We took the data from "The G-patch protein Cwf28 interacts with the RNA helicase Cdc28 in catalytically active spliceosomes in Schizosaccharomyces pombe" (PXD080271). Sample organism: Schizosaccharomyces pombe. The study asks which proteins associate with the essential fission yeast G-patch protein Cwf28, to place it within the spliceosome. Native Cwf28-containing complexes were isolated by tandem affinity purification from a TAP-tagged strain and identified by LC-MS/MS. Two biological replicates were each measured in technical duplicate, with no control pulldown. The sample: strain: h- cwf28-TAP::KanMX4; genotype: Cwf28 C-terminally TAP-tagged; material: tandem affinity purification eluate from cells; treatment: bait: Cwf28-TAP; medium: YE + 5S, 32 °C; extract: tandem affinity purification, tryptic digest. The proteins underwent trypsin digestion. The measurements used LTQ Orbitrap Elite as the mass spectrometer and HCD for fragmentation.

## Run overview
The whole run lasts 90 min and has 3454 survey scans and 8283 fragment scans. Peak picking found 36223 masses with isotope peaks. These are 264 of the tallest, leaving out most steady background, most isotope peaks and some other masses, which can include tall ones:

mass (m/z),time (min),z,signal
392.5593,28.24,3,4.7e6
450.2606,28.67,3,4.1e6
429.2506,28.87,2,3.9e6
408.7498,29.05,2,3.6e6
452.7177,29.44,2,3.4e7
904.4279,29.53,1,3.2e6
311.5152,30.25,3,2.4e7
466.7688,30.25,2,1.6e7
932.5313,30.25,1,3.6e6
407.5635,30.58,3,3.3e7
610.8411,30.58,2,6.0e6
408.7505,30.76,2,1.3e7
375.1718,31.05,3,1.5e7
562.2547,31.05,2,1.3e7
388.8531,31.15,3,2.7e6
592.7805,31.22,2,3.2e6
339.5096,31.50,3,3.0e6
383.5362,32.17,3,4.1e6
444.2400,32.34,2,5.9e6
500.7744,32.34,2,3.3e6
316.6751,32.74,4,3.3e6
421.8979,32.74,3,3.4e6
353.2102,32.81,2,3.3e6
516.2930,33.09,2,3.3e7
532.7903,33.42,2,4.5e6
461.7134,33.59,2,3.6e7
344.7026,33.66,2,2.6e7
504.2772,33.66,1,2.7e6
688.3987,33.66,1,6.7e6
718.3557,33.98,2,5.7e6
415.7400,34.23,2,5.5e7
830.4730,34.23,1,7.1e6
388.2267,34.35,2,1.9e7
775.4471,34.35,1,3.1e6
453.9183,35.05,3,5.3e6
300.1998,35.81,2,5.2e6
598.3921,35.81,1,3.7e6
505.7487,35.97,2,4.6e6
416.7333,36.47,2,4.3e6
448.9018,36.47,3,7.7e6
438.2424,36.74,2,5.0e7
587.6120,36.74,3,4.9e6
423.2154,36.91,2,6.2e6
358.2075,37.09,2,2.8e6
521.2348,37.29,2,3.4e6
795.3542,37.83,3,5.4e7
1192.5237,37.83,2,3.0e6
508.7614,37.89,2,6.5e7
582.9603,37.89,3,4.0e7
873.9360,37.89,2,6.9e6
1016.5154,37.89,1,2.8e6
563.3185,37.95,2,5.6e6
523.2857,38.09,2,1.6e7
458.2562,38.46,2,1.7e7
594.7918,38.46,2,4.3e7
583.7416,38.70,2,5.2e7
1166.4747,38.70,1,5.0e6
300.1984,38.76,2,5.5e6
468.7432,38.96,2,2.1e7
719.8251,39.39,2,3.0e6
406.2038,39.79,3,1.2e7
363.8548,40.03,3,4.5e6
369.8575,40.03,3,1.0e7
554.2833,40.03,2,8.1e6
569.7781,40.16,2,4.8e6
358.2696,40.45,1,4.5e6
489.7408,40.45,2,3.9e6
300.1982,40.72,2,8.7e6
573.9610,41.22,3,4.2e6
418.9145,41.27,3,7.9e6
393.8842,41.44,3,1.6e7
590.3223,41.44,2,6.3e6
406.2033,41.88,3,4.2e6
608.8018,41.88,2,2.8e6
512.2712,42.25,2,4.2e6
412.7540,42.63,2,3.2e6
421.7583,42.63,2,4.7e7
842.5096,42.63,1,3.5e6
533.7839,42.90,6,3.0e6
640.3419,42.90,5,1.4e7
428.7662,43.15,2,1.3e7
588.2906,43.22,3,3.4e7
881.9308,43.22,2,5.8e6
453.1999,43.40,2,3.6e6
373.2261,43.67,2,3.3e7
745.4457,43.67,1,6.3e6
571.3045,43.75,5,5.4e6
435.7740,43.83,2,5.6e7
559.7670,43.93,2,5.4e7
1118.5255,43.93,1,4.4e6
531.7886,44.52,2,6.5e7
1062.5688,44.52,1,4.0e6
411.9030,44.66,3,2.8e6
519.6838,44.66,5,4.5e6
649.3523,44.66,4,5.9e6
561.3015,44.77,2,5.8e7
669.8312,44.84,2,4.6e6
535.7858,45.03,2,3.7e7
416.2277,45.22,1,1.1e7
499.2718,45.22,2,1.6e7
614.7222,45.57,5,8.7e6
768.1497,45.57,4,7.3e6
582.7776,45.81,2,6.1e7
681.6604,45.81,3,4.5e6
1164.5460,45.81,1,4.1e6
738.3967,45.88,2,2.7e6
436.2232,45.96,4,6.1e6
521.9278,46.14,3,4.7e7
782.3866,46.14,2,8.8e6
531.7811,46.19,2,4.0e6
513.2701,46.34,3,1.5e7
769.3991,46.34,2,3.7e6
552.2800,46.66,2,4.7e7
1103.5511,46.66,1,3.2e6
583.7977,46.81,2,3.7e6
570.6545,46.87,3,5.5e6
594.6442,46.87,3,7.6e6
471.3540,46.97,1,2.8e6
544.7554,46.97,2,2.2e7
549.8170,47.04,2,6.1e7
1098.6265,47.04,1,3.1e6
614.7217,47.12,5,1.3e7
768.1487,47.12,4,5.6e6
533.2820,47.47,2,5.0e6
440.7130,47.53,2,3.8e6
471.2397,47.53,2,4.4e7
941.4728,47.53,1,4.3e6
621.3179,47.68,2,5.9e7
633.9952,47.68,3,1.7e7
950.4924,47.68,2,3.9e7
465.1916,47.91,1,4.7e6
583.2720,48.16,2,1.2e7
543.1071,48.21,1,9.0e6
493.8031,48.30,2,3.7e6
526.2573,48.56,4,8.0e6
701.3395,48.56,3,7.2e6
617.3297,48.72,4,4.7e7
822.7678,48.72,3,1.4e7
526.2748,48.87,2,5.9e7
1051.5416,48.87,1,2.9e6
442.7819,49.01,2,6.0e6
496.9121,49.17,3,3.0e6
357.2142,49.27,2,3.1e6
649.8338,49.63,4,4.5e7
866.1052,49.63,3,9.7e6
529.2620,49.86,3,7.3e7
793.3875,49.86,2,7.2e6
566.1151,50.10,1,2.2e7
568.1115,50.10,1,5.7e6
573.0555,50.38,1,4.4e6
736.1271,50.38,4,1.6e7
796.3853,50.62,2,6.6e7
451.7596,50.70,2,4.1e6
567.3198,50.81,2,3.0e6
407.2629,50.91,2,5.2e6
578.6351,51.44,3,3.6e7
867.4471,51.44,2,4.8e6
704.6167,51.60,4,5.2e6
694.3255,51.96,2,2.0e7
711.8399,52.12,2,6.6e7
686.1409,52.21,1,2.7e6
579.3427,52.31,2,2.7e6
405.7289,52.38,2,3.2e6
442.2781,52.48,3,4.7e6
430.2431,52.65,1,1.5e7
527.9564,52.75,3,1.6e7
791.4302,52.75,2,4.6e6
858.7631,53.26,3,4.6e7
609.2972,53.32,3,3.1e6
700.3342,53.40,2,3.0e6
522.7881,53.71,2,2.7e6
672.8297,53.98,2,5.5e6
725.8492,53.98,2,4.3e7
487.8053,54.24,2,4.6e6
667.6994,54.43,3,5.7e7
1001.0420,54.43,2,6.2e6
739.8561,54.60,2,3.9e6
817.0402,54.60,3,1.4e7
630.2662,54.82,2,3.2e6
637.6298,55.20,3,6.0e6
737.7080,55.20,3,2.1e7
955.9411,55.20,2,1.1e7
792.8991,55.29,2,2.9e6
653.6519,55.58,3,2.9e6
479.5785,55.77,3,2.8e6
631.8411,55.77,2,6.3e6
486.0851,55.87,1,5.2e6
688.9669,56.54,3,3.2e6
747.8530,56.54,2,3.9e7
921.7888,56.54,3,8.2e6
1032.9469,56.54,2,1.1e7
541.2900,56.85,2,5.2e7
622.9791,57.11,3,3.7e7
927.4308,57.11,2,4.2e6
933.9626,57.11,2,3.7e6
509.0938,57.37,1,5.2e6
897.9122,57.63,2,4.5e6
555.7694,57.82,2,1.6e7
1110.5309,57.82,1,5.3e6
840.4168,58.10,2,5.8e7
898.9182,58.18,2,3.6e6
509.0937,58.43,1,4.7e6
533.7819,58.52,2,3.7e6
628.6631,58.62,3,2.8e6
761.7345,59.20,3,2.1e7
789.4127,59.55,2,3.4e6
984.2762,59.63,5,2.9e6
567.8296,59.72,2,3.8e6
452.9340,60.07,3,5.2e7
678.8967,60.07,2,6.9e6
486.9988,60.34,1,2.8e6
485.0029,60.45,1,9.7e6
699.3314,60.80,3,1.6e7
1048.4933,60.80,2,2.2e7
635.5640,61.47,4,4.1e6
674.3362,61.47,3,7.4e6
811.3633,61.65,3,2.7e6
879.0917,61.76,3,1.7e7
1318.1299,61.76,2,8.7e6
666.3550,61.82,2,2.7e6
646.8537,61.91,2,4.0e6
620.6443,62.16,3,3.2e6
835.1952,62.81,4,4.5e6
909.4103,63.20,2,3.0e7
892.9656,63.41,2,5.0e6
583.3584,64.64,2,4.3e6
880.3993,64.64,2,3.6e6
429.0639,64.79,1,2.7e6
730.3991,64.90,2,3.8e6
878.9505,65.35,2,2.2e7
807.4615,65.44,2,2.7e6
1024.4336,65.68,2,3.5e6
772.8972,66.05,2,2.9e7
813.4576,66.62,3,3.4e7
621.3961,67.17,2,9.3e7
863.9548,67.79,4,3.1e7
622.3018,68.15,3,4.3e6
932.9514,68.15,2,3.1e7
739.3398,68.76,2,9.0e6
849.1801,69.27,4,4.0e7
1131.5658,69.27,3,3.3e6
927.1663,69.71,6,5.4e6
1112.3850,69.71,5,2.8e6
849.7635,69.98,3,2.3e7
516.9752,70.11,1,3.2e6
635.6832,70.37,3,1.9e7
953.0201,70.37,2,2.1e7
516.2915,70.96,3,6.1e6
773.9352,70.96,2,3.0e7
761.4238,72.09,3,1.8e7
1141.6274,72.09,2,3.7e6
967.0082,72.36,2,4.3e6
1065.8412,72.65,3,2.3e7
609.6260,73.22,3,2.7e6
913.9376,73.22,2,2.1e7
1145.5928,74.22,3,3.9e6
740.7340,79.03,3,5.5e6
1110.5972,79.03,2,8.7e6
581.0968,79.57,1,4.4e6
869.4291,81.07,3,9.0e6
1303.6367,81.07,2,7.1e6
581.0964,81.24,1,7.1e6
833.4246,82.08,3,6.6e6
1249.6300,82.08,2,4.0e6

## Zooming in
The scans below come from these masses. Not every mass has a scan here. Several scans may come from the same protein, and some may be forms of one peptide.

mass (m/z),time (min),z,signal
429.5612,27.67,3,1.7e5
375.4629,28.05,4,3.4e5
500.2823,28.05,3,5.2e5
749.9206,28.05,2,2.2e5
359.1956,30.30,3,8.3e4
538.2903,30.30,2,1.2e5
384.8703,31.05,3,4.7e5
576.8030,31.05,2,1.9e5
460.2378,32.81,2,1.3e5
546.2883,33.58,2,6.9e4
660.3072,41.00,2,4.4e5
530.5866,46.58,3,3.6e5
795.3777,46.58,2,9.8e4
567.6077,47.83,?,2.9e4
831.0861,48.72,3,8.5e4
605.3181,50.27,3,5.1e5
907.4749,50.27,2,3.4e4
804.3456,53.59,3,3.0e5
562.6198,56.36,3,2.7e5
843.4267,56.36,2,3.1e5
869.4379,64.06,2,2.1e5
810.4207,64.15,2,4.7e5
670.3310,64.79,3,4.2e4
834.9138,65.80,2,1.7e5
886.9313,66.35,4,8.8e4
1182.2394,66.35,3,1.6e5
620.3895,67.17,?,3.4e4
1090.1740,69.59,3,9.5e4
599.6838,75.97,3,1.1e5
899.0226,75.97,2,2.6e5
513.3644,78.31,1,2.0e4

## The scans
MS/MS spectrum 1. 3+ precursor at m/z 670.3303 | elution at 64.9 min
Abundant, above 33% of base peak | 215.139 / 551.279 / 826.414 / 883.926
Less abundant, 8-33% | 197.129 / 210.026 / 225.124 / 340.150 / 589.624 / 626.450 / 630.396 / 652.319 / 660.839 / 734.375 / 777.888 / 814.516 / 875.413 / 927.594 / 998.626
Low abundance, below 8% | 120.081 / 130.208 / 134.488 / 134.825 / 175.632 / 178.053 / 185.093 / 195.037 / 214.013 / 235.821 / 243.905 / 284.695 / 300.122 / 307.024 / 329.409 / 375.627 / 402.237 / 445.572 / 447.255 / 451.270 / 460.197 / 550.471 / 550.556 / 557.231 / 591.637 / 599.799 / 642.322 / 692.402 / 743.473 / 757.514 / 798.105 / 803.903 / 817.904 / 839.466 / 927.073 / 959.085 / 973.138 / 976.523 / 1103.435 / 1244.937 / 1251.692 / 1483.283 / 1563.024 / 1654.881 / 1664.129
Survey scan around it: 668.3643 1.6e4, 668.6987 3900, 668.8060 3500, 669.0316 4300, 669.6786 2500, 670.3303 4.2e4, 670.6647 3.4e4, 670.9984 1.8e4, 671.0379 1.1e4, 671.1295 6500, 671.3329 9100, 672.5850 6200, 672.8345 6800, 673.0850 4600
What each peak is: 451.270 y3 +YLR | 692.402 y5 +LQ | 839.466 y6 +F | 976.523 y7 +H | 660.839 y10^2 +NTE | 734.375 y11^2 +F | 777.888 y12^2 +S | 826.414 y13^2 +P | 551.279 y13^3 | 883.926 y14^2 +D | 589.624 y14^3 | 652.319 y10-NH3^2 | 817.904 y13-NH3^2 | 875.413 y14-NH3^2 | 225.124 b2-H2O | 340.150 b3-H2O | 215.139 a2 | 185.093 PS internal | 120.081 F immonium
Leading candidate: EIDPSFNTEHFLQYLR (prob. 99%)
Protein: Mitochondrial import inner membrane translocase subunit tim44 (tim44, O60084)

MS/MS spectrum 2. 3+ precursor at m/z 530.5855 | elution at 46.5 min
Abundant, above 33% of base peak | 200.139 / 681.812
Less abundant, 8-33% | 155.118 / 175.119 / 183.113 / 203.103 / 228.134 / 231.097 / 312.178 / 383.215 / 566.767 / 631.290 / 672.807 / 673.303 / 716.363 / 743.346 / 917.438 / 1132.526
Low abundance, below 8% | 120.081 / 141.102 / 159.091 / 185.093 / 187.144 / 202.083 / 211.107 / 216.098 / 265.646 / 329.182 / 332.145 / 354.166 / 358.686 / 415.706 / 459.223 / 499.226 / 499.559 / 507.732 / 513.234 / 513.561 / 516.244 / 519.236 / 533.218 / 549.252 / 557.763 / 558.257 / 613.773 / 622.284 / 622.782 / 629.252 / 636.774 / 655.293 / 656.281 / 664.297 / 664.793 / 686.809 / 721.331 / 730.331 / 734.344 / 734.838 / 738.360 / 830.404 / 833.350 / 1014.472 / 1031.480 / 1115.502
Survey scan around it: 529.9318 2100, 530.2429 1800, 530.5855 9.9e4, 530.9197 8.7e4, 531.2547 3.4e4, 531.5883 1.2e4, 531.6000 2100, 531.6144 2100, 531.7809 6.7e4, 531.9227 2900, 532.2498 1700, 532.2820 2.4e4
What each peak is: 175.119 y1 +R | 312.178 y2 +H | 383.215 y3 +A | 265.646 y4^2 +F | 716.363 y5 +W | 358.686 y5^2 | 830.404 y6 +N | 415.706 y6^2 | 917.438 y7 +S | 459.223 y7^2 | 1031.480 y8 +N | 516.244 y8^2 | 1132.526 y9 +T | 566.767 y9^2 | 631.290 y10^2 +E | 681.812 y11^2 +T | 738.360 y12^2 +I | 228.134 b2 +NI | 329.182 b3 +T | 507.732 y8-NH3^2 | 1115.502 y9-NH3 | 557.763 y9-H2O^2 | 558.257 y9-NH3^2 | 622.284 y10-H2O^2 | 672.807 y11-H2O^2 | 211.107 b2-NH3 | 200.139 a2 | 202.083 NS internal | 203.103 TE-CO internal | 216.098 TN internal | 231.097 TE internal | 332.145 TET internal | 519.236 NWFA internal | 120.081 F immonium | 159.091 W immonium | 622.782 y10-H2O^2 13C
Leading candidate: NITETNSNWFAHR (prob. 99%)
Protein: Peptidylprolyl isomerase cyp7 (cyp7, O42941)

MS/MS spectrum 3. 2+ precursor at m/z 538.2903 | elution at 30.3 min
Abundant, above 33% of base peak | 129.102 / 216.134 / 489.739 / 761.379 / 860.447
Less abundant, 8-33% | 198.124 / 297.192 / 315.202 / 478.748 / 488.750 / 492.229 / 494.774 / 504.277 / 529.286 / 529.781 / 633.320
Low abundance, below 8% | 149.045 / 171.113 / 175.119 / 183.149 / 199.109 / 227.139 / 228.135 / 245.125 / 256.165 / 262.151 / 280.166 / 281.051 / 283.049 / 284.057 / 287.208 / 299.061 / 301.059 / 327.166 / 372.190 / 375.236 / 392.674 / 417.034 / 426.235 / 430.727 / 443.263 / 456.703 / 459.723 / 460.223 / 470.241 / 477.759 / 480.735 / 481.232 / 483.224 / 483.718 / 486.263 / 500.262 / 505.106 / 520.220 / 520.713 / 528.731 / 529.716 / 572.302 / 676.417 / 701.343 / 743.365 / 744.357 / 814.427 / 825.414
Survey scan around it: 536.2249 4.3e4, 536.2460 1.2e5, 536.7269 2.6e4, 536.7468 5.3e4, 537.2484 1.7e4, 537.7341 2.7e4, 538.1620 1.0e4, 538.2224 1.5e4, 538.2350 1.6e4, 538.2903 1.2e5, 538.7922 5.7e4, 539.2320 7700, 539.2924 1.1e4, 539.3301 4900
What each peak is: 175.119 y1 +R | 262.151 y2 +S | 375.236 y3 +I | 504.277 y4 +E | 633.320 y5 +E | 761.379 y6 +Q | 860.447 y7 +V | 430.727 y7^2 | 494.774 y8^2 +K | 216.134 b2 +SK | 315.202 b3 +V | 443.263 b4 +Q | 572.302 b5 +E | 701.343 b6 +E | 814.427 b7 +I | 245.125 y2-NH3 | 486.263 y4-H2O | 743.365 y6-H2O | 744.357 y6-NH3 | 372.190 y6-H2O^2 | 198.124 b2-H2O | 199.109 b2-NH3 | 297.192 b3-H2O | 426.235 b4-NH3 | 287.208 a3 | 529.286 prec-H2O^2 | 529.781 prec-NH3^2 | 228.135 VQ internal
Leading candidate: SKVQEEISR (prob. 99%)
Protein: Peptidylprolyl isomerase cyp7 (cyp7, O42941)

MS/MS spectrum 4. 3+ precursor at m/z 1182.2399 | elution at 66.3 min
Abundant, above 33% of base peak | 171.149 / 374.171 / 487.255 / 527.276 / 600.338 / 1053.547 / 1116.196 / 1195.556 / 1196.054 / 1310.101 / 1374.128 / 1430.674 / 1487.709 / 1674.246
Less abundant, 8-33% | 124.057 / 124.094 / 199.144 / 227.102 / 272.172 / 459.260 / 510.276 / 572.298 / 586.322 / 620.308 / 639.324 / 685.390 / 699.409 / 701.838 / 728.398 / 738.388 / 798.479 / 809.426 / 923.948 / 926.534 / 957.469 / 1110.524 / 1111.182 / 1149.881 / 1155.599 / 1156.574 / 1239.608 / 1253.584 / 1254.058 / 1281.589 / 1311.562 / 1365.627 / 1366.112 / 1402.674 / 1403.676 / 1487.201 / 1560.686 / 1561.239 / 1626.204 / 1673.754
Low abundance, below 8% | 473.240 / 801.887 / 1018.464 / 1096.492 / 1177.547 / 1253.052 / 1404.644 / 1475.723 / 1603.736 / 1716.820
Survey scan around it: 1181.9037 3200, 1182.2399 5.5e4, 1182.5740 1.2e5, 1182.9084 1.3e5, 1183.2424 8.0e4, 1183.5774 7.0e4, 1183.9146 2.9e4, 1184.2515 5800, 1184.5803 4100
What each peak is: 272.172 y2 +PR | 510.276 y4 +TH | 639.324 y5 +E | 738.388 y6 +V | 809.426 y7 +A | 1053.547 y9 +PF | 527.276 y9^2 | 1239.608 y11 +GE | 620.308 y11^2 | 1402.674 y12 +Y | 701.838 y12^2 | 801.887 y14^2 +SI | 1096.492 y21^2 | 1195.556 y23^2 +PT | 1253.052 y24^2 +D | 1281.589 y25^2 +G | 1310.101 y26^2 +G | 1374.128 y27^2 +Q | 1430.674 y28^2 +I | 1487.201 y29^2 +L | 1116.196 y32^3 +PEF | 199.144 b2 +VV | 572.298 b5 +PEF | 685.390 b6 +L | 798.479 b7 +I | 926.534 b8 +Q | 1155.599 b11 +GGD | 1365.627 y27-NH3^2 | 171.149 a2 | 227.102 PE internal | 374.171 PEF internal | 473.240 VPEF internal | 487.255 PEFL internal | 600.338 PEFLI internal | 728.398 PEFLIQ internal | 1196.054 y23^2 13C | 1403.676 y12 13C | 1487.709 y29^2 13C
Leading candidate: VVPEFLIQGGDPTGTGMGGESIYGEPFAVETHPR (prob. 99%)
Protein: Peptidylprolyl isomerase cyp7 (cyp7, O42941)

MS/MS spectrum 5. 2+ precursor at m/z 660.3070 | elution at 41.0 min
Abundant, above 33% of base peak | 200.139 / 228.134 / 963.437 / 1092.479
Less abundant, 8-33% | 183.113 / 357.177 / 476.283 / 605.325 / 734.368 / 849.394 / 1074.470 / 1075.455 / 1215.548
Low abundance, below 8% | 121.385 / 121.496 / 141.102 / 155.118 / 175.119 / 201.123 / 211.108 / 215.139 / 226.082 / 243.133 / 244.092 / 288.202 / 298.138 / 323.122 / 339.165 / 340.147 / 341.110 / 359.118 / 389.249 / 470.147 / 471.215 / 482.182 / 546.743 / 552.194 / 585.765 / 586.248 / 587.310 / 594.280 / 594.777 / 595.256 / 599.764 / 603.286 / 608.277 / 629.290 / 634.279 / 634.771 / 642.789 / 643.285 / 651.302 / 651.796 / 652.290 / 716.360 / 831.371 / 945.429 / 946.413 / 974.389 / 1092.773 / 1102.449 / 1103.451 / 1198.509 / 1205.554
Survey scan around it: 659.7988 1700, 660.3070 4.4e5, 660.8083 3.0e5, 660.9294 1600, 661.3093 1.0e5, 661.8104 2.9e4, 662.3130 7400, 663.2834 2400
What each peak is: 175.119 y1 +R | 288.202 y2 +L | 389.249 y3 +T | 476.283 y4 +S | 605.325 y5 +E | 734.368 y6 +E | 849.394 y7 +D | 963.437 y8 +N | 1092.479 y9 +E | 546.743 y9^2 | 1205.554 y10 +L | 603.286 y10^2 | 228.134 b2 +NL | 357.177 b3 +E | 471.215 b4 +N | 586.248 b5 +D | 587.310 y5-H2O | 716.360 y6-H2O | 945.429 y8-H2O | 946.413 y8-NH3 | 1074.470 y9-H2O | 1075.455 y9-NH3 | 594.280 y10-H2O^2 | 594.777 y10-NH3^2 | 211.108 b2-NH3 | 339.165 b3-H2O | 340.147 b3-NH3 | 200.139 a2 | 651.302 prec-H2O^2 | 651.796 prec-NH3^2 | 215.139 TL internal | 226.082 EN-H2O internal | 243.133 LE internal | 244.092 EN internal | 341.110 END-H2O internal | 359.118 END internal
Leading candidate: NLENDEESTLR (prob. 99%)
Protein: Peptidylprolyl isomerase cyp7 (cyp7, O42941)

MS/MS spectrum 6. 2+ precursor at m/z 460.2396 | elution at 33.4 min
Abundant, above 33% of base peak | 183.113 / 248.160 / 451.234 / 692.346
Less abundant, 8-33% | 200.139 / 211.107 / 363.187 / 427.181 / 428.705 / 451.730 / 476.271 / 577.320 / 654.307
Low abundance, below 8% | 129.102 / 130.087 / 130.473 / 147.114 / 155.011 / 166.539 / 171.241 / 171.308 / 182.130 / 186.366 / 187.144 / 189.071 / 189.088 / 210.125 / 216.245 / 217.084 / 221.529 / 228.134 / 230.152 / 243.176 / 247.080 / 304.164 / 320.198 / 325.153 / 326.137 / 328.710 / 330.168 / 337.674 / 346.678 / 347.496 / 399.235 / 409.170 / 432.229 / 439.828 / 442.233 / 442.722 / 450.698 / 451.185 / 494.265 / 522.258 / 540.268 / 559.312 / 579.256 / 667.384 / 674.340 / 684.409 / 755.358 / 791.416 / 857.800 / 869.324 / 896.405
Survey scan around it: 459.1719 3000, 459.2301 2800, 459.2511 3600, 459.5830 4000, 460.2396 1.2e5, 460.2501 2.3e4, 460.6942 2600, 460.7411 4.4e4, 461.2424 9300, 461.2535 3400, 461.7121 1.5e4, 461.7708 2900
What each peak is: 147.114 y1 +K | 248.160 y2 +T | 363.187 y3 +D | 476.271 y4 +L | 577.320 y5 +T | 692.346 y6 +D | 346.678 y6^2 | 791.416 y7 +V | 228.134 b2 +QV | 129.102 y1-H2O | 130.087 y1-NH3 | 230.152 y2-H2O | 559.312 y5-H2O | 674.340 y6-H2O | 337.674 y6-H2O^2 | 210.125 b2-H2O | 211.107 b2-NH3 | 325.153 b3-H2O | 326.137 b3-NH3 | 427.181 b4-NH3 | 540.268 b5-NH3 | 654.307 b6-H2O | 755.358 b7-H2O | 200.139 a2 | 451.234 prec-H2O^2 | 451.730 prec-NH3^2 | 189.088 DT-CO internal | 217.084 DT internal | 330.168 DTL internal
Leading candidate: QVDTLDTK (prob. 99%)
Protein: Peptidylprolyl isomerase cyp7 (cyp7, O42941)

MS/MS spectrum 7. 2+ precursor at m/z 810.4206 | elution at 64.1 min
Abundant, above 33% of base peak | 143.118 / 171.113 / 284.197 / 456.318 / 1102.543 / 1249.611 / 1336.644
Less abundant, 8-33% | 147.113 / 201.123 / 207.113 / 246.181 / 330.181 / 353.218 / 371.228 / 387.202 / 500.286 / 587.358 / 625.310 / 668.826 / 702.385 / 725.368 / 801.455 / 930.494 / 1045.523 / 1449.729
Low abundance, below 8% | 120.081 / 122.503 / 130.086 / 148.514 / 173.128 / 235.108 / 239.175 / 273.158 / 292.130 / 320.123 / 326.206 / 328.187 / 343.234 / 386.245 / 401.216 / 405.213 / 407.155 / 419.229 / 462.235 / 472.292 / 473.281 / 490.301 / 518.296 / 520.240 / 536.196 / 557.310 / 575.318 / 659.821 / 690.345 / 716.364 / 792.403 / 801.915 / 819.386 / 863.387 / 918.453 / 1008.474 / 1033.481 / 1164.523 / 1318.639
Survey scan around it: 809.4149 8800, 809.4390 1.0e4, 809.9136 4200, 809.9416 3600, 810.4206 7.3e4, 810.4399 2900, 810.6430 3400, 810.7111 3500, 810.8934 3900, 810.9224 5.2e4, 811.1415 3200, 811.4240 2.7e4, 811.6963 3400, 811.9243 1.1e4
What each peak is: 147.113 y1 +K | 246.181 y2 +V | 456.318 y4 +PI | 587.358 y5 +M | 702.385 y6 +D | 801.455 y7 +V | 930.494 y8 +E | 1045.523 y9 +D | 1102.543 y10 +G | 1249.611 y11 +F | 625.310 y11^2 | 1336.644 y12 +S | 668.826 y12^2 | 1449.729 y13 +L | 725.368 y13^2 | 171.113 b2 +AV | 284.197 b3 +L | 371.228 b4 +S | 518.296 b5 +F | 575.318 b6 +G | 690.345 b7 +D | 819.386 b8 +E | 918.453 b9 +V | 1033.481 b10 +D | 1164.523 b11 +M | 130.086 y1-NH3 | 1318.639 y12-H2O | 659.821 y12-H2O^2 | 716.364 y13-H2O^2 | 353.218 b4-H2O | 500.286 b5-H2O | 557.310 b6-H2O | 143.118 a2 | 343.234 a4 | 490.301 a5 | 173.128 LS-CO internal | 201.123 LS internal | 207.113 SF-CO internal | 235.108 SF internal | 292.130 SFG internal | 320.123 FGD internal | 405.213 LSFG internal | 407.155 SFGD internal | 120.081 F immonium
Leading candidate: AVLSFGDEVDMPIVK (prob. 99%)
Protein: Peptidylprolyl isomerase cyp7 (cyp7, O42941)

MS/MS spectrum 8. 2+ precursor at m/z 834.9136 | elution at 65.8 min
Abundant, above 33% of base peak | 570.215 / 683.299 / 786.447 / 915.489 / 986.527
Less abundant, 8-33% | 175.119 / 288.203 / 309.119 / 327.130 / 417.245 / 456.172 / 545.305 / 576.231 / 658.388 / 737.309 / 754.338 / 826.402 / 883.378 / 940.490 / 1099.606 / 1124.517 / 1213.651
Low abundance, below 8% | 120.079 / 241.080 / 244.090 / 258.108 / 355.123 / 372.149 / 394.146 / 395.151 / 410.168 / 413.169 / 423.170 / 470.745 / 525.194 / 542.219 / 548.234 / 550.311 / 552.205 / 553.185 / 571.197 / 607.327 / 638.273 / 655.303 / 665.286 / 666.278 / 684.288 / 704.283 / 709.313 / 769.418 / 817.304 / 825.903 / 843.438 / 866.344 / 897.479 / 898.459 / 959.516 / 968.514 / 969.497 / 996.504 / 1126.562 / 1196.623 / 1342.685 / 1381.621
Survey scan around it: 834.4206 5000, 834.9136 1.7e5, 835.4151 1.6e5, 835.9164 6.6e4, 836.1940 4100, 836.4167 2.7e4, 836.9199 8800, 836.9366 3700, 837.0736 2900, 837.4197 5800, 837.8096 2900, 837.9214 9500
What each peak is: 175.119 y1 +R | 288.203 y2 +L | 417.245 y3 +E | 545.305 y4 +Q | 658.388 y5 +L | 786.447 y6 +Q | 915.489 y7 +E | 986.527 y8 +A | 1099.606 y9 +L | 550.311 y9^2 | 1213.651 y10 +N | 607.327 y10^2 | 1342.685 y11 +E | 327.130 b3 +[-17.0265]-QSQ | 456.172 b4 +E | 570.215 b5 +N | 683.299 b6 +L | 754.338 b7 +A | 883.378 b8 +E | 1124.517 b10 +QL | 1381.621 b12 +QE | 769.418 y6-NH3 | 897.479 y7-H2O | 898.459 y7-NH3 | 968.514 y8-H2O | 969.497 y8-NH3 | 1196.623 y10-NH3 | 309.119 b3-H2O | 552.205 b5-H2O | 553.185 b5-NH3 | 665.286 b6-H2O | 666.278 b6-NH3 | 737.309 b7-NH3 | 866.344 b8-NH3 | 542.219 a5 | 655.303 a6 | 825.903 prec-H2O^2 | 826.402 prec-NH3^2 | 258.108 QE internal | 372.149 QEN internal
Leading candidate: [-17.0265]-QSQENLAEQLQELR (prob. 99%)
Protein: Large ribosomal subunit protein uL29 (rpl35, O74904)

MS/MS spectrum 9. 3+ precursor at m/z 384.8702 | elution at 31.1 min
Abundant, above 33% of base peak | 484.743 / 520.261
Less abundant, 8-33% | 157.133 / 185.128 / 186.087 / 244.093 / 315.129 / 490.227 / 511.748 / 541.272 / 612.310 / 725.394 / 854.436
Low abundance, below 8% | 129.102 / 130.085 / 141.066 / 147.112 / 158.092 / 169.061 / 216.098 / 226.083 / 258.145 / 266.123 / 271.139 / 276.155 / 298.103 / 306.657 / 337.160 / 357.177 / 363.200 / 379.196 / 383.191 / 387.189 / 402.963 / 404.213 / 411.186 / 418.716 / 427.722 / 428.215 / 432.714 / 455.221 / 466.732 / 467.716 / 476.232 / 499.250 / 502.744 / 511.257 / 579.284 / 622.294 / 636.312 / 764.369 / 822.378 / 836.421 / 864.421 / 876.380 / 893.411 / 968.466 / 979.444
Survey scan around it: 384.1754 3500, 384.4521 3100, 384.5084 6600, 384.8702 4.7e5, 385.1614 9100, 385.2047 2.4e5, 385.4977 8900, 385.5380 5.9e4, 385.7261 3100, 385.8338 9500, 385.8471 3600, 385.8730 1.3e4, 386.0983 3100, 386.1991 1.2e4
What each peak is: 147.112 y1 +K | 276.155 y2 +E | 404.213 y3 +Q | 541.272 y4 +H | 271.139 y4^2 | 612.310 y5 +A | 306.657 y5^2 | 725.394 y6 +L | 363.200 y6^2 | 854.436 y7 +E | 427.722 y7^2 | 484.743 y8^2 +N | 520.261 y9^2 +A | 185.128 b2 +IA | 428.215 b4 +NE | 129.102 y1-H2O | 130.085 y1-NH3 | 258.145 y2-H2O | 387.189 y3-NH3 | 836.421 y7-H2O | 418.716 y7-H2O^2 | 476.232 y8-NH3^2 | 511.257 y9-H2O^2 | 511.748 y9-NH3^2 | 411.186 b4-NH3 | 157.133 a2 | 379.196 prec-NH3^3 | 158.092 AN-CO internal | 186.087 AN internal | 216.098 NE-CO internal | 226.083 NE-H2O internal | 244.093 NE internal | 266.123 HQ internal | 315.129 ANE internal | 337.160 AHQ internal | 357.177 NEL internal
Leading candidate: IANELAHQEK (prob. 99%)
Protein: Peptidylprolyl isomerase cyp7 (cyp7, O42941)

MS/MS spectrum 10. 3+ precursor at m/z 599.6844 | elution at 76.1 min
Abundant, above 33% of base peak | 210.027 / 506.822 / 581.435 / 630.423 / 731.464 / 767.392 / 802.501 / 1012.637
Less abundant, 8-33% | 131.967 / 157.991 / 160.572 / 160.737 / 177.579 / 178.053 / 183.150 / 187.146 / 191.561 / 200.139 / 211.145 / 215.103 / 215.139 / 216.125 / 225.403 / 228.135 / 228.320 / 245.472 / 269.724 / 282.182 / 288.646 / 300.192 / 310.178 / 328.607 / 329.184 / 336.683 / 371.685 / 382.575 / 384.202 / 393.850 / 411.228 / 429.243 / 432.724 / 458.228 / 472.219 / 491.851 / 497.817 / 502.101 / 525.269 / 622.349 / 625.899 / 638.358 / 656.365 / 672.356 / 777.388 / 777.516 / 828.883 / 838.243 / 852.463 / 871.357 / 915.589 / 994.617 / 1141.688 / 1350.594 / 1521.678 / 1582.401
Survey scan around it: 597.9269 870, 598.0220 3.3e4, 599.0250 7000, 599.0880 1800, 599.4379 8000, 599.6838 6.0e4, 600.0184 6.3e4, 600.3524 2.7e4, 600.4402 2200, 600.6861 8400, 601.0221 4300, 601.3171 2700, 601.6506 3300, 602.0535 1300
What each peak is: 187.146 y3^2 +ILK | 630.423 y6 +GTV | 731.464 y7 +T | 802.501 y8 +A | 915.589 y9 +L | 1012.637 y10 +P | 506.822 y10^2 | 1141.688 y11 +E | 215.103 b2 +[+42.0106]-AT | 656.365 b6 | 994.617 y10-H2O | 497.817 y10-H2O^2 | 310.178 b3-H2O | 411.228 b4-H2O | 525.269 b5-H2O | 638.358 b6-H2O | 767.392 b7-H2O | 300.192 a3 | 183.150 PL-CO internal | 200.139 NL-CO internal | 211.145 PL internal | 215.139 TL internal | 228.135 NL internal | 282.182 PLA internal | 329.184 LTN internal | 458.228 TNLE internal
Leading candidate: [+42.0106]-ATLTNLEPLATGTVILK (prob. 99%)
Protein: Peptidylprolyl isomerase cyp7 (cyp7, O42941)

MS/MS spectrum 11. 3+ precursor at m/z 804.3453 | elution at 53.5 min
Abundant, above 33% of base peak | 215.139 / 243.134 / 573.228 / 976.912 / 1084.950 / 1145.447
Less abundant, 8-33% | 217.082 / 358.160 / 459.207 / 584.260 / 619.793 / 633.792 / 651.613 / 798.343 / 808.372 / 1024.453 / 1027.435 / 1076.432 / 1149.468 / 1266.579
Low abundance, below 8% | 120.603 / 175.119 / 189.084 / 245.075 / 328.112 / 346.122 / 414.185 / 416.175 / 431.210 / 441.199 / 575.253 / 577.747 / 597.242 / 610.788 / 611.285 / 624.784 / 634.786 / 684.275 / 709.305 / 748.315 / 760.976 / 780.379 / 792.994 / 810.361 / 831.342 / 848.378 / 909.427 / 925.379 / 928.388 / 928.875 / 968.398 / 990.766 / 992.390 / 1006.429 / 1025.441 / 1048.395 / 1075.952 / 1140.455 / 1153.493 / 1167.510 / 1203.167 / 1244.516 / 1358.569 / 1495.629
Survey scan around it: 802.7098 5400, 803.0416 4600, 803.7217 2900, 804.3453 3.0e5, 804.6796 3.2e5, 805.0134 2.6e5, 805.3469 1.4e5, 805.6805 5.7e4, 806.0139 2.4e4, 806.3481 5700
What each peak is: 175.119 y1 +R | 597.242 y4 +C[+57.0215]FD | 684.275 y5 +S | 831.342 y6 +F | 416.175 y6^2 | 1048.395 y8 +GC[+57.0215] | 1145.447 y9 +P | 573.228 y9^2 | 1244.516 y10 +V | 1358.569 y11 +N | 1495.629 y12 +H | 748.315 y12^2 | 848.378 y14^2 +SL | 928.388 y15^2 +C[+57.0215] | 976.912 y16^2 +P | 1027.435 y17^2 +T | 1084.950 y18^2 +D | 1149.468 y19^2 +E | 243.134 b2 +IE | 358.160 b3 +D | 459.207 b4 +T | 1167.510 b10 | 584.260 b10^2 | 1266.579 b11 +V | 633.792 b11^2 | 968.398 y16-NH3^2 | 1075.952 y18-H2O^2 | 1076.432 y18-NH3^2 | 1140.455 y19-H2O^2 | 441.199 b4-H2O | 575.253 b10-H2O^2 | 624.784 b11-H2O^2 | 215.139 a2 | 431.210 a4 | 798.343 prec-H2O^3 | 217.082 DT internal | 245.075 ED internal | 328.112 EDT-H2O internal | 346.122 EDT internal | 709.305 PC[+57.0215]SLHN internal
Leading candidate: IEDTPC[+57.0215]SLHNVPGC[+57.0215]FSC[+57.0215]FDR (prob. 99%)
Protein: Peptidylprolyl isomerase cyp7 (cyp7, O42941)

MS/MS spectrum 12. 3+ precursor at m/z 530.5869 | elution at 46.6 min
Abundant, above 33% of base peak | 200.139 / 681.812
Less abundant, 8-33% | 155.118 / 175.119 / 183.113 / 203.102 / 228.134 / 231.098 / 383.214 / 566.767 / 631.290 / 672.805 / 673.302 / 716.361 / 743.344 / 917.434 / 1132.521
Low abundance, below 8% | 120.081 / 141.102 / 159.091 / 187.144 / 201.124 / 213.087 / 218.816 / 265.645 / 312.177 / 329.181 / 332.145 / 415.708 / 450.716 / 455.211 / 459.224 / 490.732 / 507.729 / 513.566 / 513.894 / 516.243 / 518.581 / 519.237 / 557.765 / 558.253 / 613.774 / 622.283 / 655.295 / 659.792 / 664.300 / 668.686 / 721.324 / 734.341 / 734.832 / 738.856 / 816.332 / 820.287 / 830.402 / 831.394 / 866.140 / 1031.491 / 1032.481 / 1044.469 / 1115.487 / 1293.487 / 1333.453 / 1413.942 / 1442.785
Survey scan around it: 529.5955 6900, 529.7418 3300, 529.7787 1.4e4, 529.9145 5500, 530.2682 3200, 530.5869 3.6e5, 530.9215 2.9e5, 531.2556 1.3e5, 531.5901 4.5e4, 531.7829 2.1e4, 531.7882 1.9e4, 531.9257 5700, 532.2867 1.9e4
The same precursor as scan 2 and at about the same time. Shared peaks include that scan's y7, y7^2, y8, y8^2, y9, y9^2, y10^2 and y11^2.
What each peak is: 175.119 y1 +R | 312.177 y2 +H | 383.214 y3 +A | 265.645 y4^2 +F | 716.361 y5 +W | 830.402 y6 +N | 415.708 y6^2 | 917.434 y7 +S | 459.224 y7^2 | 1031.491 y8 +N | 516.243 y8^2 | 1132.521 y9 +T | 566.767 y9^2 | 631.290 y10^2 +E | 681.812 y11^2 +T | 228.134 b2 +NI | 329.181 b3 +T | 507.729 y8-NH3^2 | 1115.487 y9-NH3 | 557.765 y9-H2O^2 | 558.253 y9-NH3^2 | 622.283 y10-H2O^2 | 672.805 y11-H2O^2 | 655.295 b6-H2O | 200.139 a2 | 203.102 TE-CO internal | 213.087 TE-H2O internal | 231.098 TE internal | 332.145 TET internal | 519.237 NWFA internal | 120.081 F immonium | 159.091 W immonium
Leading candidate: NITETNSNWFAHR (prob. 99%)
Protein: Peptidylprolyl isomerase cyp7 (cyp7, O42941)

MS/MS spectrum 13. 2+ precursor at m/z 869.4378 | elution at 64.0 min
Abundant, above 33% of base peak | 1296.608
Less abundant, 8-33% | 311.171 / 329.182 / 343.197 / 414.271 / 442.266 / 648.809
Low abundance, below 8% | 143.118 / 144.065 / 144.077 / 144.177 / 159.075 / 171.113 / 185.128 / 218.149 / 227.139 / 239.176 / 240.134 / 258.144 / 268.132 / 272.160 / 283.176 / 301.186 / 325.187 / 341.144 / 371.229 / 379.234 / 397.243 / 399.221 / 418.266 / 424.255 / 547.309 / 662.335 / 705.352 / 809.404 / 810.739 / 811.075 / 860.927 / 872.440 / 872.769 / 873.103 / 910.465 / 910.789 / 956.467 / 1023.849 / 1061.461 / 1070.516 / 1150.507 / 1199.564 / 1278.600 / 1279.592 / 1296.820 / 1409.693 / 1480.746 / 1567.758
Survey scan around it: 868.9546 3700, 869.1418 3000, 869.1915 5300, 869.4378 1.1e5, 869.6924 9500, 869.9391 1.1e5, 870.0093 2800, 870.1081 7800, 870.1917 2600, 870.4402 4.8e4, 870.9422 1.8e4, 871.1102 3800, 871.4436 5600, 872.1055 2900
What each peak is: 218.149 y2 +AK | 418.266 y4 +SI | 547.309 y5 +E | 662.335 y6 +D | 809.404 y7 +F | 956.467 y8 +F | 1070.516 y9 +N | 1199.564 y10 +E | 1296.608 y11 +P | 648.809 y11^2 | 1409.693 y12 +L | 705.352 y12^2 | 1567.758 y14 +SA | 171.113 b2 +AV | 258.144 b3 +S | 329.182 b4 +A | 442.266 b5 +L | 1278.600 y11-H2O | 1279.592 y11-NH3 | 240.134 b3-H2O | 311.171 b4-H2O | 424.255 b5-H2O | 143.118 a2 | 301.186 a4 | 414.271 a5 | 860.927 prec-NH3^2 | 159.075 SA internal | 185.128 AL internal | 272.160 SAL internal | 341.144 PEN internal | 371.229 VSAL internal
Leading candidate: AVSALPENFFDESIAK (prob. 99%)
Protein: Uncharacterized protein C645.12c (SPCC645.12c, Q9Y7V1)

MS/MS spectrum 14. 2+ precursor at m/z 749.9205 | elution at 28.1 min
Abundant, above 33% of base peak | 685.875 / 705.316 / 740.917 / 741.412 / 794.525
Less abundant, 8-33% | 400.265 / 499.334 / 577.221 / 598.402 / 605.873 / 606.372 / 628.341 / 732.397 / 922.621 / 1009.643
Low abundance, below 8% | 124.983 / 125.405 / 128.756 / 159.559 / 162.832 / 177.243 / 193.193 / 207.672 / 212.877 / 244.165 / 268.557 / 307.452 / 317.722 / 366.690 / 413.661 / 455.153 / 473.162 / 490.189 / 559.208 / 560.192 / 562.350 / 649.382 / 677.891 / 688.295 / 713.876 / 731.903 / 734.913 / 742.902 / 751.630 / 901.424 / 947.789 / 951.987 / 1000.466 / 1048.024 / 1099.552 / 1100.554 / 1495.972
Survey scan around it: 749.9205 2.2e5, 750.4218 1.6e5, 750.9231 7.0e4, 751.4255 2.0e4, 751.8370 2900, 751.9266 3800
What each peak is: 244.165 y2 +PK | 400.265 y3 +R | 499.334 y4 +V | 598.402 y5 +V | 794.525 y7 +PV | 922.621 y8 +K | 1009.643 y9 +S | 562.350 y10^2 +N | 649.382 y12^2 +SS | 677.891 y13^2 +G | 490.189 b6 | 577.221 b7 +S | 705.316 b8 +K | 628.341 b13^2 | 473.162 b6-NH3 | 559.208 b7-H2O | 560.192 b7-NH3 | 688.295 b8-NH3 | 740.917 prec-H2O^2 | 741.412 prec-NH3^2
Leading candidate: SGGSSNSKPVVVRPK (prob. 99%)
Protein: Peptidylprolyl isomerase cyp7 (cyp7, O42941)

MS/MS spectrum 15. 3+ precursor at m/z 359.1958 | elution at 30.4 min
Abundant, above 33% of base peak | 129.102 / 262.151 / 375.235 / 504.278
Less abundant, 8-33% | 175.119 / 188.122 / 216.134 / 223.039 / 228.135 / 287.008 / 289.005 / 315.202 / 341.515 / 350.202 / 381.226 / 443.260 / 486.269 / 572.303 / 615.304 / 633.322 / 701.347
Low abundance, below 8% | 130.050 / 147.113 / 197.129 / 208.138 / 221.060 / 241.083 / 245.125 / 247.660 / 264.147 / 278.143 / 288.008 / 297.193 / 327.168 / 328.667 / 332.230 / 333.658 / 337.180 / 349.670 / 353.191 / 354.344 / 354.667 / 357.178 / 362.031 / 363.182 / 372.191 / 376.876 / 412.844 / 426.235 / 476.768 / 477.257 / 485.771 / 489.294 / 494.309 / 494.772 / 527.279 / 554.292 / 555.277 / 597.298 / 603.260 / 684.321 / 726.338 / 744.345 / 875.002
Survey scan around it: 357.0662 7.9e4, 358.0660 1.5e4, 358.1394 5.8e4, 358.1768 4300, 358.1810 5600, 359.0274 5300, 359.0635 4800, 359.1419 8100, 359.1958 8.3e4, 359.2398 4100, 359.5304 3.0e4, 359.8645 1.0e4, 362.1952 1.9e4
The same neutral mass as scan 3, at another charge and at about the same time. Recurring here: that scan's b5, b6, y1, y2, y3, y4, y5 and y8^2.
What each peak is: 175.119 y1 +R | 262.151 y2 +S | 375.235 y3 +I | 188.122 y3^2 | 504.278 y4 +E | 633.322 y5 +E | 494.772 y8^2 +KVQ | 216.134 b2 +SK | 315.202 b3 +V | 443.260 b4 +Q | 572.303 b5 +E | 701.347 b6 +E | 245.125 y2-NH3 | 486.269 y4-H2O | 615.304 y5-H2O | 744.345 y6-NH3 | 372.191 y6-H2O^2 | 485.771 y8-H2O^2 | 297.193 b3-H2O | 426.235 b4-NH3 | 554.292 b5-H2O | 555.277 b5-NH3 | 278.143 b5-NH3^2 | 684.321 b6-NH3 | 353.191 prec-H2O^3 | 228.135 VQ internal | 357.178 VQE internal
Leading candidate: SKVQEEISR (prob. 99%)
Protein: Peptidylprolyl isomerase cyp7 (cyp7, O42941)

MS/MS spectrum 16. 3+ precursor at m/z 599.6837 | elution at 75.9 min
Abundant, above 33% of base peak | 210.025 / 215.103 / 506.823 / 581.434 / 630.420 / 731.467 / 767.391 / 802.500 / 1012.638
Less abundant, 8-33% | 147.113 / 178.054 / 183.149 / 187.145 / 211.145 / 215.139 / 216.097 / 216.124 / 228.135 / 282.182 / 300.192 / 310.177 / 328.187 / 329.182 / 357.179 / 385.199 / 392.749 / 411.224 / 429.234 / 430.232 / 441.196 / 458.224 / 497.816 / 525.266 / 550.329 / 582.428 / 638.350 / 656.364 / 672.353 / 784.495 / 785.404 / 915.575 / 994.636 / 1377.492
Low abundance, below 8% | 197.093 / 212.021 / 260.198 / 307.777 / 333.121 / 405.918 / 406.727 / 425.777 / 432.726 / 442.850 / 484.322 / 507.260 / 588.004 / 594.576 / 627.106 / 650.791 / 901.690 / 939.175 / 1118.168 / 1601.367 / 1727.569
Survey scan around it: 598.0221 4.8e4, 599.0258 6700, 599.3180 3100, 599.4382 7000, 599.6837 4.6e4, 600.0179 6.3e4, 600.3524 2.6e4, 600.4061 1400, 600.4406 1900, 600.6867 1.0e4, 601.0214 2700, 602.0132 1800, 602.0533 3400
The same precursor as scan 10 and at about the same time. Shared peaks include that scan's b6, y3^2, y6, y7, y8, y9, y10 and y10^2.
What each peak is: 147.113 y1 +K | 260.198 y2 +L | 187.145 y3^2 +I | 630.420 y6 +GTV | 731.467 y7 +T | 802.500 y8 +A | 915.575 y9 +L | 1012.638 y10 +P | 506.823 y10^2 | 215.103 b2 +[+42.0106]-AT | 328.187 b3 +L | 429.234 b4 +T | 656.364 b6 +NL | 785.404 b7 +E | 784.495 y8-H2O | 392.749 y8-H2O^2 | 994.636 y10-H2O | 497.816 y10-H2O^2 | 197.093 b2-H2O | 310.177 b3-H2O | 411.224 b4-H2O | 525.266 b5-H2O | 638.350 b6-H2O | 767.391 b7-H2O | 300.192 a3 | 183.149 PL-CO internal | 211.145 PL internal | 215.139 TL internal | 216.097 TN internal | 228.135 NL internal | 282.182 PLA internal | 329.182 LTN internal | 357.179 NLE internal | 430.232 TLTN internal | 458.224 TNLE internal
Leading candidate: [+42.0106]-ATLTNLEPLATGTVILK (prob. 99%)
Protein: Peptidylprolyl isomerase cyp7 (cyp7, O42941)

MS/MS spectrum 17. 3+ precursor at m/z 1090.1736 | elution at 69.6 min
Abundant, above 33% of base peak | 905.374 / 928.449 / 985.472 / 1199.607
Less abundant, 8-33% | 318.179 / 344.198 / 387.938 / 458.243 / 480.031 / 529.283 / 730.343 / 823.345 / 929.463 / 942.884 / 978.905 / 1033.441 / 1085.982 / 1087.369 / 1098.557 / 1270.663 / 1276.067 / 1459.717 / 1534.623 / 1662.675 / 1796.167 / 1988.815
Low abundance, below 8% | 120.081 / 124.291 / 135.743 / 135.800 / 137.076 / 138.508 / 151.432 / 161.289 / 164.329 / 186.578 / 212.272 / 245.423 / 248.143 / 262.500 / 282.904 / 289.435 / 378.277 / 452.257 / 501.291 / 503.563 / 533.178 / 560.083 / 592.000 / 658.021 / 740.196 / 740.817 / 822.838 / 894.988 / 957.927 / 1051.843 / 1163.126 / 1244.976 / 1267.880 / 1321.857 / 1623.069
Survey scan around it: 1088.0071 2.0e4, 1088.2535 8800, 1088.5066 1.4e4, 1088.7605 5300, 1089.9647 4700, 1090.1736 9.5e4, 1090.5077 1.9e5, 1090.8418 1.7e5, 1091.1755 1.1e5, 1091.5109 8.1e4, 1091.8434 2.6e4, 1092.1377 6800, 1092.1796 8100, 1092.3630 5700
What each peak is: 318.179 y3 +NGK | 730.343 y6 +PEW | 928.449 y8 +PT | 985.472 y9 +G | 1098.557 y10 +L | 1199.607 y11 +T | 458.243 b5 | 529.283 b6 +A | 1033.441 b10 | 1534.623 b15 | 1662.675 b16 +Q | 120.081 F immonium
Leading candidate: GLVGMAC[+57.0215]TENEGNNSQFFITLGPTPEWNGK (prob. 90%)
Protein: Peptidylprolyl isomerase cyp7 (cyp7, O42941)

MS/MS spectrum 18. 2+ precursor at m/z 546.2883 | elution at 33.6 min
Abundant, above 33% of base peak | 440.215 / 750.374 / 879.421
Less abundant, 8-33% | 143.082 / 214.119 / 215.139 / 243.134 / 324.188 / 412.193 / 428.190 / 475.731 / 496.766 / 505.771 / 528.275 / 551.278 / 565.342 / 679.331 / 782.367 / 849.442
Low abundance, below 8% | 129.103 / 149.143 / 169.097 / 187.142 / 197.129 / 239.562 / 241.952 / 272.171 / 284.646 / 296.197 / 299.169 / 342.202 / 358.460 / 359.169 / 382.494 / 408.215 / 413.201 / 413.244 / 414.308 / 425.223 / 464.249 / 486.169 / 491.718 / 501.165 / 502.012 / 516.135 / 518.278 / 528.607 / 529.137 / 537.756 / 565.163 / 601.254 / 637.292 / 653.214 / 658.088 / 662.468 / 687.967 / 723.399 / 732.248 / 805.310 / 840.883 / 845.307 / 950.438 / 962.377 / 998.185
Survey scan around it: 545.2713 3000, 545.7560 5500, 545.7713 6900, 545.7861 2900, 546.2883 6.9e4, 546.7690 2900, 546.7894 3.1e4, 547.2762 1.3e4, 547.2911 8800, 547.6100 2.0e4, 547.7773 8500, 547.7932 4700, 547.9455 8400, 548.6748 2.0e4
What each peak is: 464.249 y4 | 551.278 y5 +S | 679.331 y6 +Q | 750.374 y7 +A | 849.442 y8 +V | 425.223 y8^2 | 243.134 b2 +EL | 342.202 b3 +V | 413.244 b4 +A | 324.188 b3-H2O | 215.139 a2 | 299.169 VAQ internal
Leading candidate: ELVAQSTTSR (prob. 99%)
Protein: Ribosome-associated protein oga1 (oga1, O42914)

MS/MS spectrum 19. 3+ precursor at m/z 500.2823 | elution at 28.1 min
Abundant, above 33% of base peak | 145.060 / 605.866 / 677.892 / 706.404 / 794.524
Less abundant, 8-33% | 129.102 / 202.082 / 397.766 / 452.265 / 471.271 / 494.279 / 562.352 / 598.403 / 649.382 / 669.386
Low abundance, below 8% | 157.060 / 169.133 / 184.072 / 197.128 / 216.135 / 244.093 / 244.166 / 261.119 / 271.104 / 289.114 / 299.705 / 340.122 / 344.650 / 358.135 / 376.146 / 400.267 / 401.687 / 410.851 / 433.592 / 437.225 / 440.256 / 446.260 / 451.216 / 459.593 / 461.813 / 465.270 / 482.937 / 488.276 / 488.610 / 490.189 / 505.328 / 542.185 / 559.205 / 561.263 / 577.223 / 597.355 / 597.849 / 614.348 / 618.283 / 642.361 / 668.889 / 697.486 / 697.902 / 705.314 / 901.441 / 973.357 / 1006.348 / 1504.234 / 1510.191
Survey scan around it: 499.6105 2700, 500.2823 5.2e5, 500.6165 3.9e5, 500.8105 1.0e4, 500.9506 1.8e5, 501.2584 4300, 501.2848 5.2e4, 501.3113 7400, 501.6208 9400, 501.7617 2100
The same neutral mass as scan 14, at another charge and at about the same time. Recurring here: scan 14's b8, y2, y3, y5, y7, y10^2, y12^2 and y13^2.
What each peak is: 244.166 y2 +PK | 400.267 y3 +R | 598.403 y5 +VV | 299.705 y5^2 | 794.524 y7 +PV | 397.766 y7^2 | 461.813 y8^2 +K | 505.328 y9^2 +S | 562.352 y10^2 +N | 605.866 y11^2 +S | 649.382 y12^2 +S | 677.892 y13^2 +G | 452.265 y13^3 | 706.404 y14^2 +G | 471.271 y14^3 | 145.060 b2 +SG | 202.082 b3 +G | 289.114 b4 +S | 376.146 b5 +S | 490.189 b6 +N | 577.223 b7 +S | 705.314 b8 +K | 401.687 b9^2 +P | 901.441 b10 +V | 129.102 y1-H2O | 597.355 y11-NH3^2 | 668.889 y13-H2O^2 | 669.386 y13-NH3^2 | 184.072 b3-H2O | 271.104 b4-H2O | 358.135 b5-H2O | 559.205 b7-H2O | 344.650 b8-NH3^2 | 261.119 a4 | 494.279 prec-H2O^3 | 169.133 PV-CO internal | 197.128 PV internal | 216.135 SK internal
Leading candidate: SGGSSNSKPVVVRPK (prob. 99%)
Protein: Peptidylprolyl isomerase cyp7 (cyp7, O42941)

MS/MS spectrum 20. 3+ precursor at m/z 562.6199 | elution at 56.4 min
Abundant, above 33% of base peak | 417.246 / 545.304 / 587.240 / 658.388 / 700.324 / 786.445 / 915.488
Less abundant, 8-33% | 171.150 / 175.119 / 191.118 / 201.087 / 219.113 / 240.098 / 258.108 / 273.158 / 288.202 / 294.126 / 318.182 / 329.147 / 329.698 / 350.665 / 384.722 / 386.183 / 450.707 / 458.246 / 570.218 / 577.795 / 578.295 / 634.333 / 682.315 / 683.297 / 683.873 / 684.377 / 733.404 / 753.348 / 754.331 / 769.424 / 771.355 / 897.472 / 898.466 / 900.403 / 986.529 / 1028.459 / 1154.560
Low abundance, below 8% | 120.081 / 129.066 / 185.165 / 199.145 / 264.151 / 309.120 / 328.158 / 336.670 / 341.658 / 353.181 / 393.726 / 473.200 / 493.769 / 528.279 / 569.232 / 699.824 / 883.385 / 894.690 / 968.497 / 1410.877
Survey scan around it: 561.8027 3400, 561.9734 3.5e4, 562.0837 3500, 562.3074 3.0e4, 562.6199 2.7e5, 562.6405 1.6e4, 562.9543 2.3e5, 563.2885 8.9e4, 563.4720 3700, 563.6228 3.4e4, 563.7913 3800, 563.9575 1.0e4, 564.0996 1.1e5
Against scan 8, this peptide measures about 17.03 Da heavier. The peaks in common include scan 8's y1, y2, y3, y4, y5, y6, y7 and y8. Moved by the same mass: that scan's b4 to 473.200, b5 to 587.240, b6 to 700.324, b7 to 771.355, b8 to 900.403.
What each peak is: 175.119 y1 +R | 288.202 y2 +L | 417.246 y3 +E | 545.304 y4 +Q | 273.158 y4^2 | 658.388 y5 +L | 329.698 y5^2 | 786.445 y6 +Q | 393.726 y6^2 | 915.488 y7 +E | 458.246 y7^2 | 986.529 y8 +A | 493.769 y8^2 | 473.200 b4 | 587.240 b5 +N | 700.324 b6 +L | 771.355 b7 +A | 900.403 b8 +E | 1028.459 b9 +Q | 528.279 y4-NH3 | 264.151 y4-H2O^2 | 769.424 y6-NH3 | 384.722 y6-H2O^2 | 897.472 y7-H2O | 898.466 y7-NH3 | 569.232 b5-H2O | 570.218 b5-NH3 | 682.315 b6-H2O | 683.297 b6-NH3 | 753.348 b7-H2O | 754.331 b7-NH3 | 883.385 b8-NH3 | 201.087 AE internal | 240.098 QE-H2O internal | 258.108 QE internal | 329.147 AEQ internal
Leading candidate: QSQENLAEQLQELR (prob. 99%)
Protein: Large ribosomal subunit protein uL29 (rpl35, O74904)

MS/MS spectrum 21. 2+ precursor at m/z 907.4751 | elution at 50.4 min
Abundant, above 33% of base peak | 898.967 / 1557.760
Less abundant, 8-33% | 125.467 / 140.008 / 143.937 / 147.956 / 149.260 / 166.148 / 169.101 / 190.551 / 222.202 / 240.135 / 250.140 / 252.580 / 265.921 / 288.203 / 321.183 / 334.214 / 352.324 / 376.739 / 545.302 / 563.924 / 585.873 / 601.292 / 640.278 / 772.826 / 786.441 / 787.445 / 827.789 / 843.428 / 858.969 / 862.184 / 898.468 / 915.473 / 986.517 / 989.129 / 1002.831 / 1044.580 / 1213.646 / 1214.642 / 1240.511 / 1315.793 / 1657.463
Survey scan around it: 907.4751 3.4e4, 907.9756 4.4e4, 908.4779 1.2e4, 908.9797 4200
Against scan 20, this peptide measures about 128.10 Da heavier. The peaks in common include that scan's y2, y4, y6, y7 and y8. Moved by the same mass: scan 20's b4 to 601.292 (b5 here).
What each peak is: 288.203 y2 +LR | 545.302 y4 +QE | 786.441 y6 +QL | 915.473 y7 +E | 986.517 y8 +A | 1213.646 y10 +NL | 1557.760 y13 +SQE | 843.428 y14^2 +Q | 601.292 b5 | 240.135 b2-NH3 | 898.468 prec-H2O^2 | 898.967 prec-NH3^2 | 1214.642 y10 13C
Leading candidate: KQSQENLAEQLQELR (prob. 99%)
Protein: Large ribosomal subunit protein uL29 (rpl35, O74904)

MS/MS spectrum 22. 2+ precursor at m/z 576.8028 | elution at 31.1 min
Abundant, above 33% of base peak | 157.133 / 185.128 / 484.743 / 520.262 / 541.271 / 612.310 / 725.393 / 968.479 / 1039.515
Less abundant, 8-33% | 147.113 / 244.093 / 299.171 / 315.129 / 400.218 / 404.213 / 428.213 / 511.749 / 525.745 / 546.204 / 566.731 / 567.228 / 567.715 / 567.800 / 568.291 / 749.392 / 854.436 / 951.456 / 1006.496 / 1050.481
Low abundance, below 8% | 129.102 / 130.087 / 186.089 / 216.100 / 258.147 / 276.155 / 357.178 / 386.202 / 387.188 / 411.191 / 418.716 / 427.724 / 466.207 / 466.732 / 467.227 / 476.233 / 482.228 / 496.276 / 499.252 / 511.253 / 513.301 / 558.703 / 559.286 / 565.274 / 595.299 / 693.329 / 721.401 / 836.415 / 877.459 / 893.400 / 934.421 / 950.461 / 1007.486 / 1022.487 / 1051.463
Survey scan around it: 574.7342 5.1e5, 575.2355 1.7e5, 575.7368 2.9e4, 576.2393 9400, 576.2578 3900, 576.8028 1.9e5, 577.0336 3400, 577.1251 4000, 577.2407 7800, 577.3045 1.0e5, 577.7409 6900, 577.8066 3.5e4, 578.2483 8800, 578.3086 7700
Same neutral mass as scan 9, in a different charge state and at about the same time. Recurring here: that scan's y3, y4, y5, y6, y7, y7^2, y8^2 and y9^2.
What each peak is: 147.113 y1 +K | 276.155 y2 +E | 404.213 y3 +Q | 541.271 y4 +H | 612.310 y5 +A | 725.393 y6 +L | 854.436 y7 +E | 427.724 y7^2 | 968.479 y8 +N | 484.743 y8^2 | 1039.515 y9 +A | 520.262 y9^2 | 185.128 b2 +IA | 299.171 b3 +N | 428.213 b4 +E | 749.392 b7 +LAH | 877.459 b8 +Q | 1006.496 b9 +E | 129.102 y1-H2O | 130.087 y1-NH3 | 258.147 y2-H2O | 386.202 y3-H2O | 387.188 y3-NH3 | 418.716 y7-H2O^2 | 950.461 y8-H2O | 951.456 y8-NH3 | 476.233 y8-NH3^2 | 1022.487 y9-NH3 | 511.253 y9-H2O^2 | 511.749 y9-NH3^2 | 411.191 b4-NH3 | 157.133 a2 | 400.218 a4 | 721.401 a7 | 567.800 prec-H2O^2 | 568.291 prec-NH3^2 | 186.089 AN internal | 216.100 NE-CO internal | 244.093 NE internal | 315.129 ANE internal | 357.178 NEL internal | 466.207 AHQE internal
Leading candidate: IANELAHQEK (prob. 99%)
Protein: Peptidylprolyl isomerase cyp7 (cyp7, O42941)

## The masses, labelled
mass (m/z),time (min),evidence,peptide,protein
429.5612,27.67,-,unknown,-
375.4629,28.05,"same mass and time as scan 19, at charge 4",SGGSSNSKPVVVRPK,cyp7
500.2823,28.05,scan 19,SGGSSNSKPVVVRPK,cyp7
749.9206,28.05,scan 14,SGGSSNSKPVVVRPK,cyp7
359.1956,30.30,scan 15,SKVQEEISR,cyp7
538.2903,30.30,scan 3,SKVQEEISR,cyp7
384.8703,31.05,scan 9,IANELAHQEK,cyp7
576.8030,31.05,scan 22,IANELAHQEK,cyp7
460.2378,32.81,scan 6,QVDTLDTK,cyp7
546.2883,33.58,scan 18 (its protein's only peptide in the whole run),ELVAQSTTSR,oga1 (rests on one peptide)
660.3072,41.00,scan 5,NLENDEESTLR,cyp7
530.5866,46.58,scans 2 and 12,NITETNSNWFAHR,cyp7
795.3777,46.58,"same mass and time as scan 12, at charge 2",NITETNSNWFAHR,cyp7
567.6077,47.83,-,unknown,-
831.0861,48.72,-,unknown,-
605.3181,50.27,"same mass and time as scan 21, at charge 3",KQSQENLAEQLQELR,rpl35
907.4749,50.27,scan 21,KQSQENLAEQLQELR,rpl35
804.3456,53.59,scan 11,IEDTPC[+57.0215]SLHNVPGC[+57.0215]FSC[+57.0215]FDR,cyp7
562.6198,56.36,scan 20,QSQENLAEQLQELR,rpl35
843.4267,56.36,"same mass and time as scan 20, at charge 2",QSQENLAEQLQELR,rpl35
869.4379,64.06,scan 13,AVSALPENFFDESIAK,SPCC645.12c
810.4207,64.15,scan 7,AVLSFGDEVDMPIVK,cyp7
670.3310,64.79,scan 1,EIDPSFNTEHFLQYLR,tim44
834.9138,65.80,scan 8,[-17.0265]-QSQENLAEQLQELR,rpl35
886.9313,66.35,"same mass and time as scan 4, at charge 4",VVPEFLIQGGDPTGTGMGGESIYGEPFAVETHPR,cyp7
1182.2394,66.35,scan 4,VVPEFLIQGGDPTGTGMGGESIYGEPFAVETHPR,cyp7
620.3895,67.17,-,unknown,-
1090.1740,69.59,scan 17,GLVGMAC[+57.0215]TENEGNNSQFFITLGPTPEWNGK,cyp7
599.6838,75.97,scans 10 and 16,[+42.0106]-ATLTNLEPLATGTVILK,cyp7
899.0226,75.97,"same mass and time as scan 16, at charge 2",[+42.0106]-ATLTNLEPLATGTVILK,cyp7
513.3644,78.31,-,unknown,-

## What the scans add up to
- Scans 2, 3, 4, 5, 6, 7, 9, 10, 11, 12, 14, 15, 16, 17, 19 and 22: 11 peptides of Peptidylprolyl isomerase cyp7 (cyp7, O42941). These scans cover residues 2-18, 57-90, 97-126, 186-195, 211-225, 279-286, 293-301, 312-326, 351-361, 387-406 and 411-423 of its 463 residues.
- Scans 8, 20 and 21: 2 peptides of Large ribosomal subunit protein uL29 (rpl35, O74904). These scans cover residues 10-24 of its 122 residues.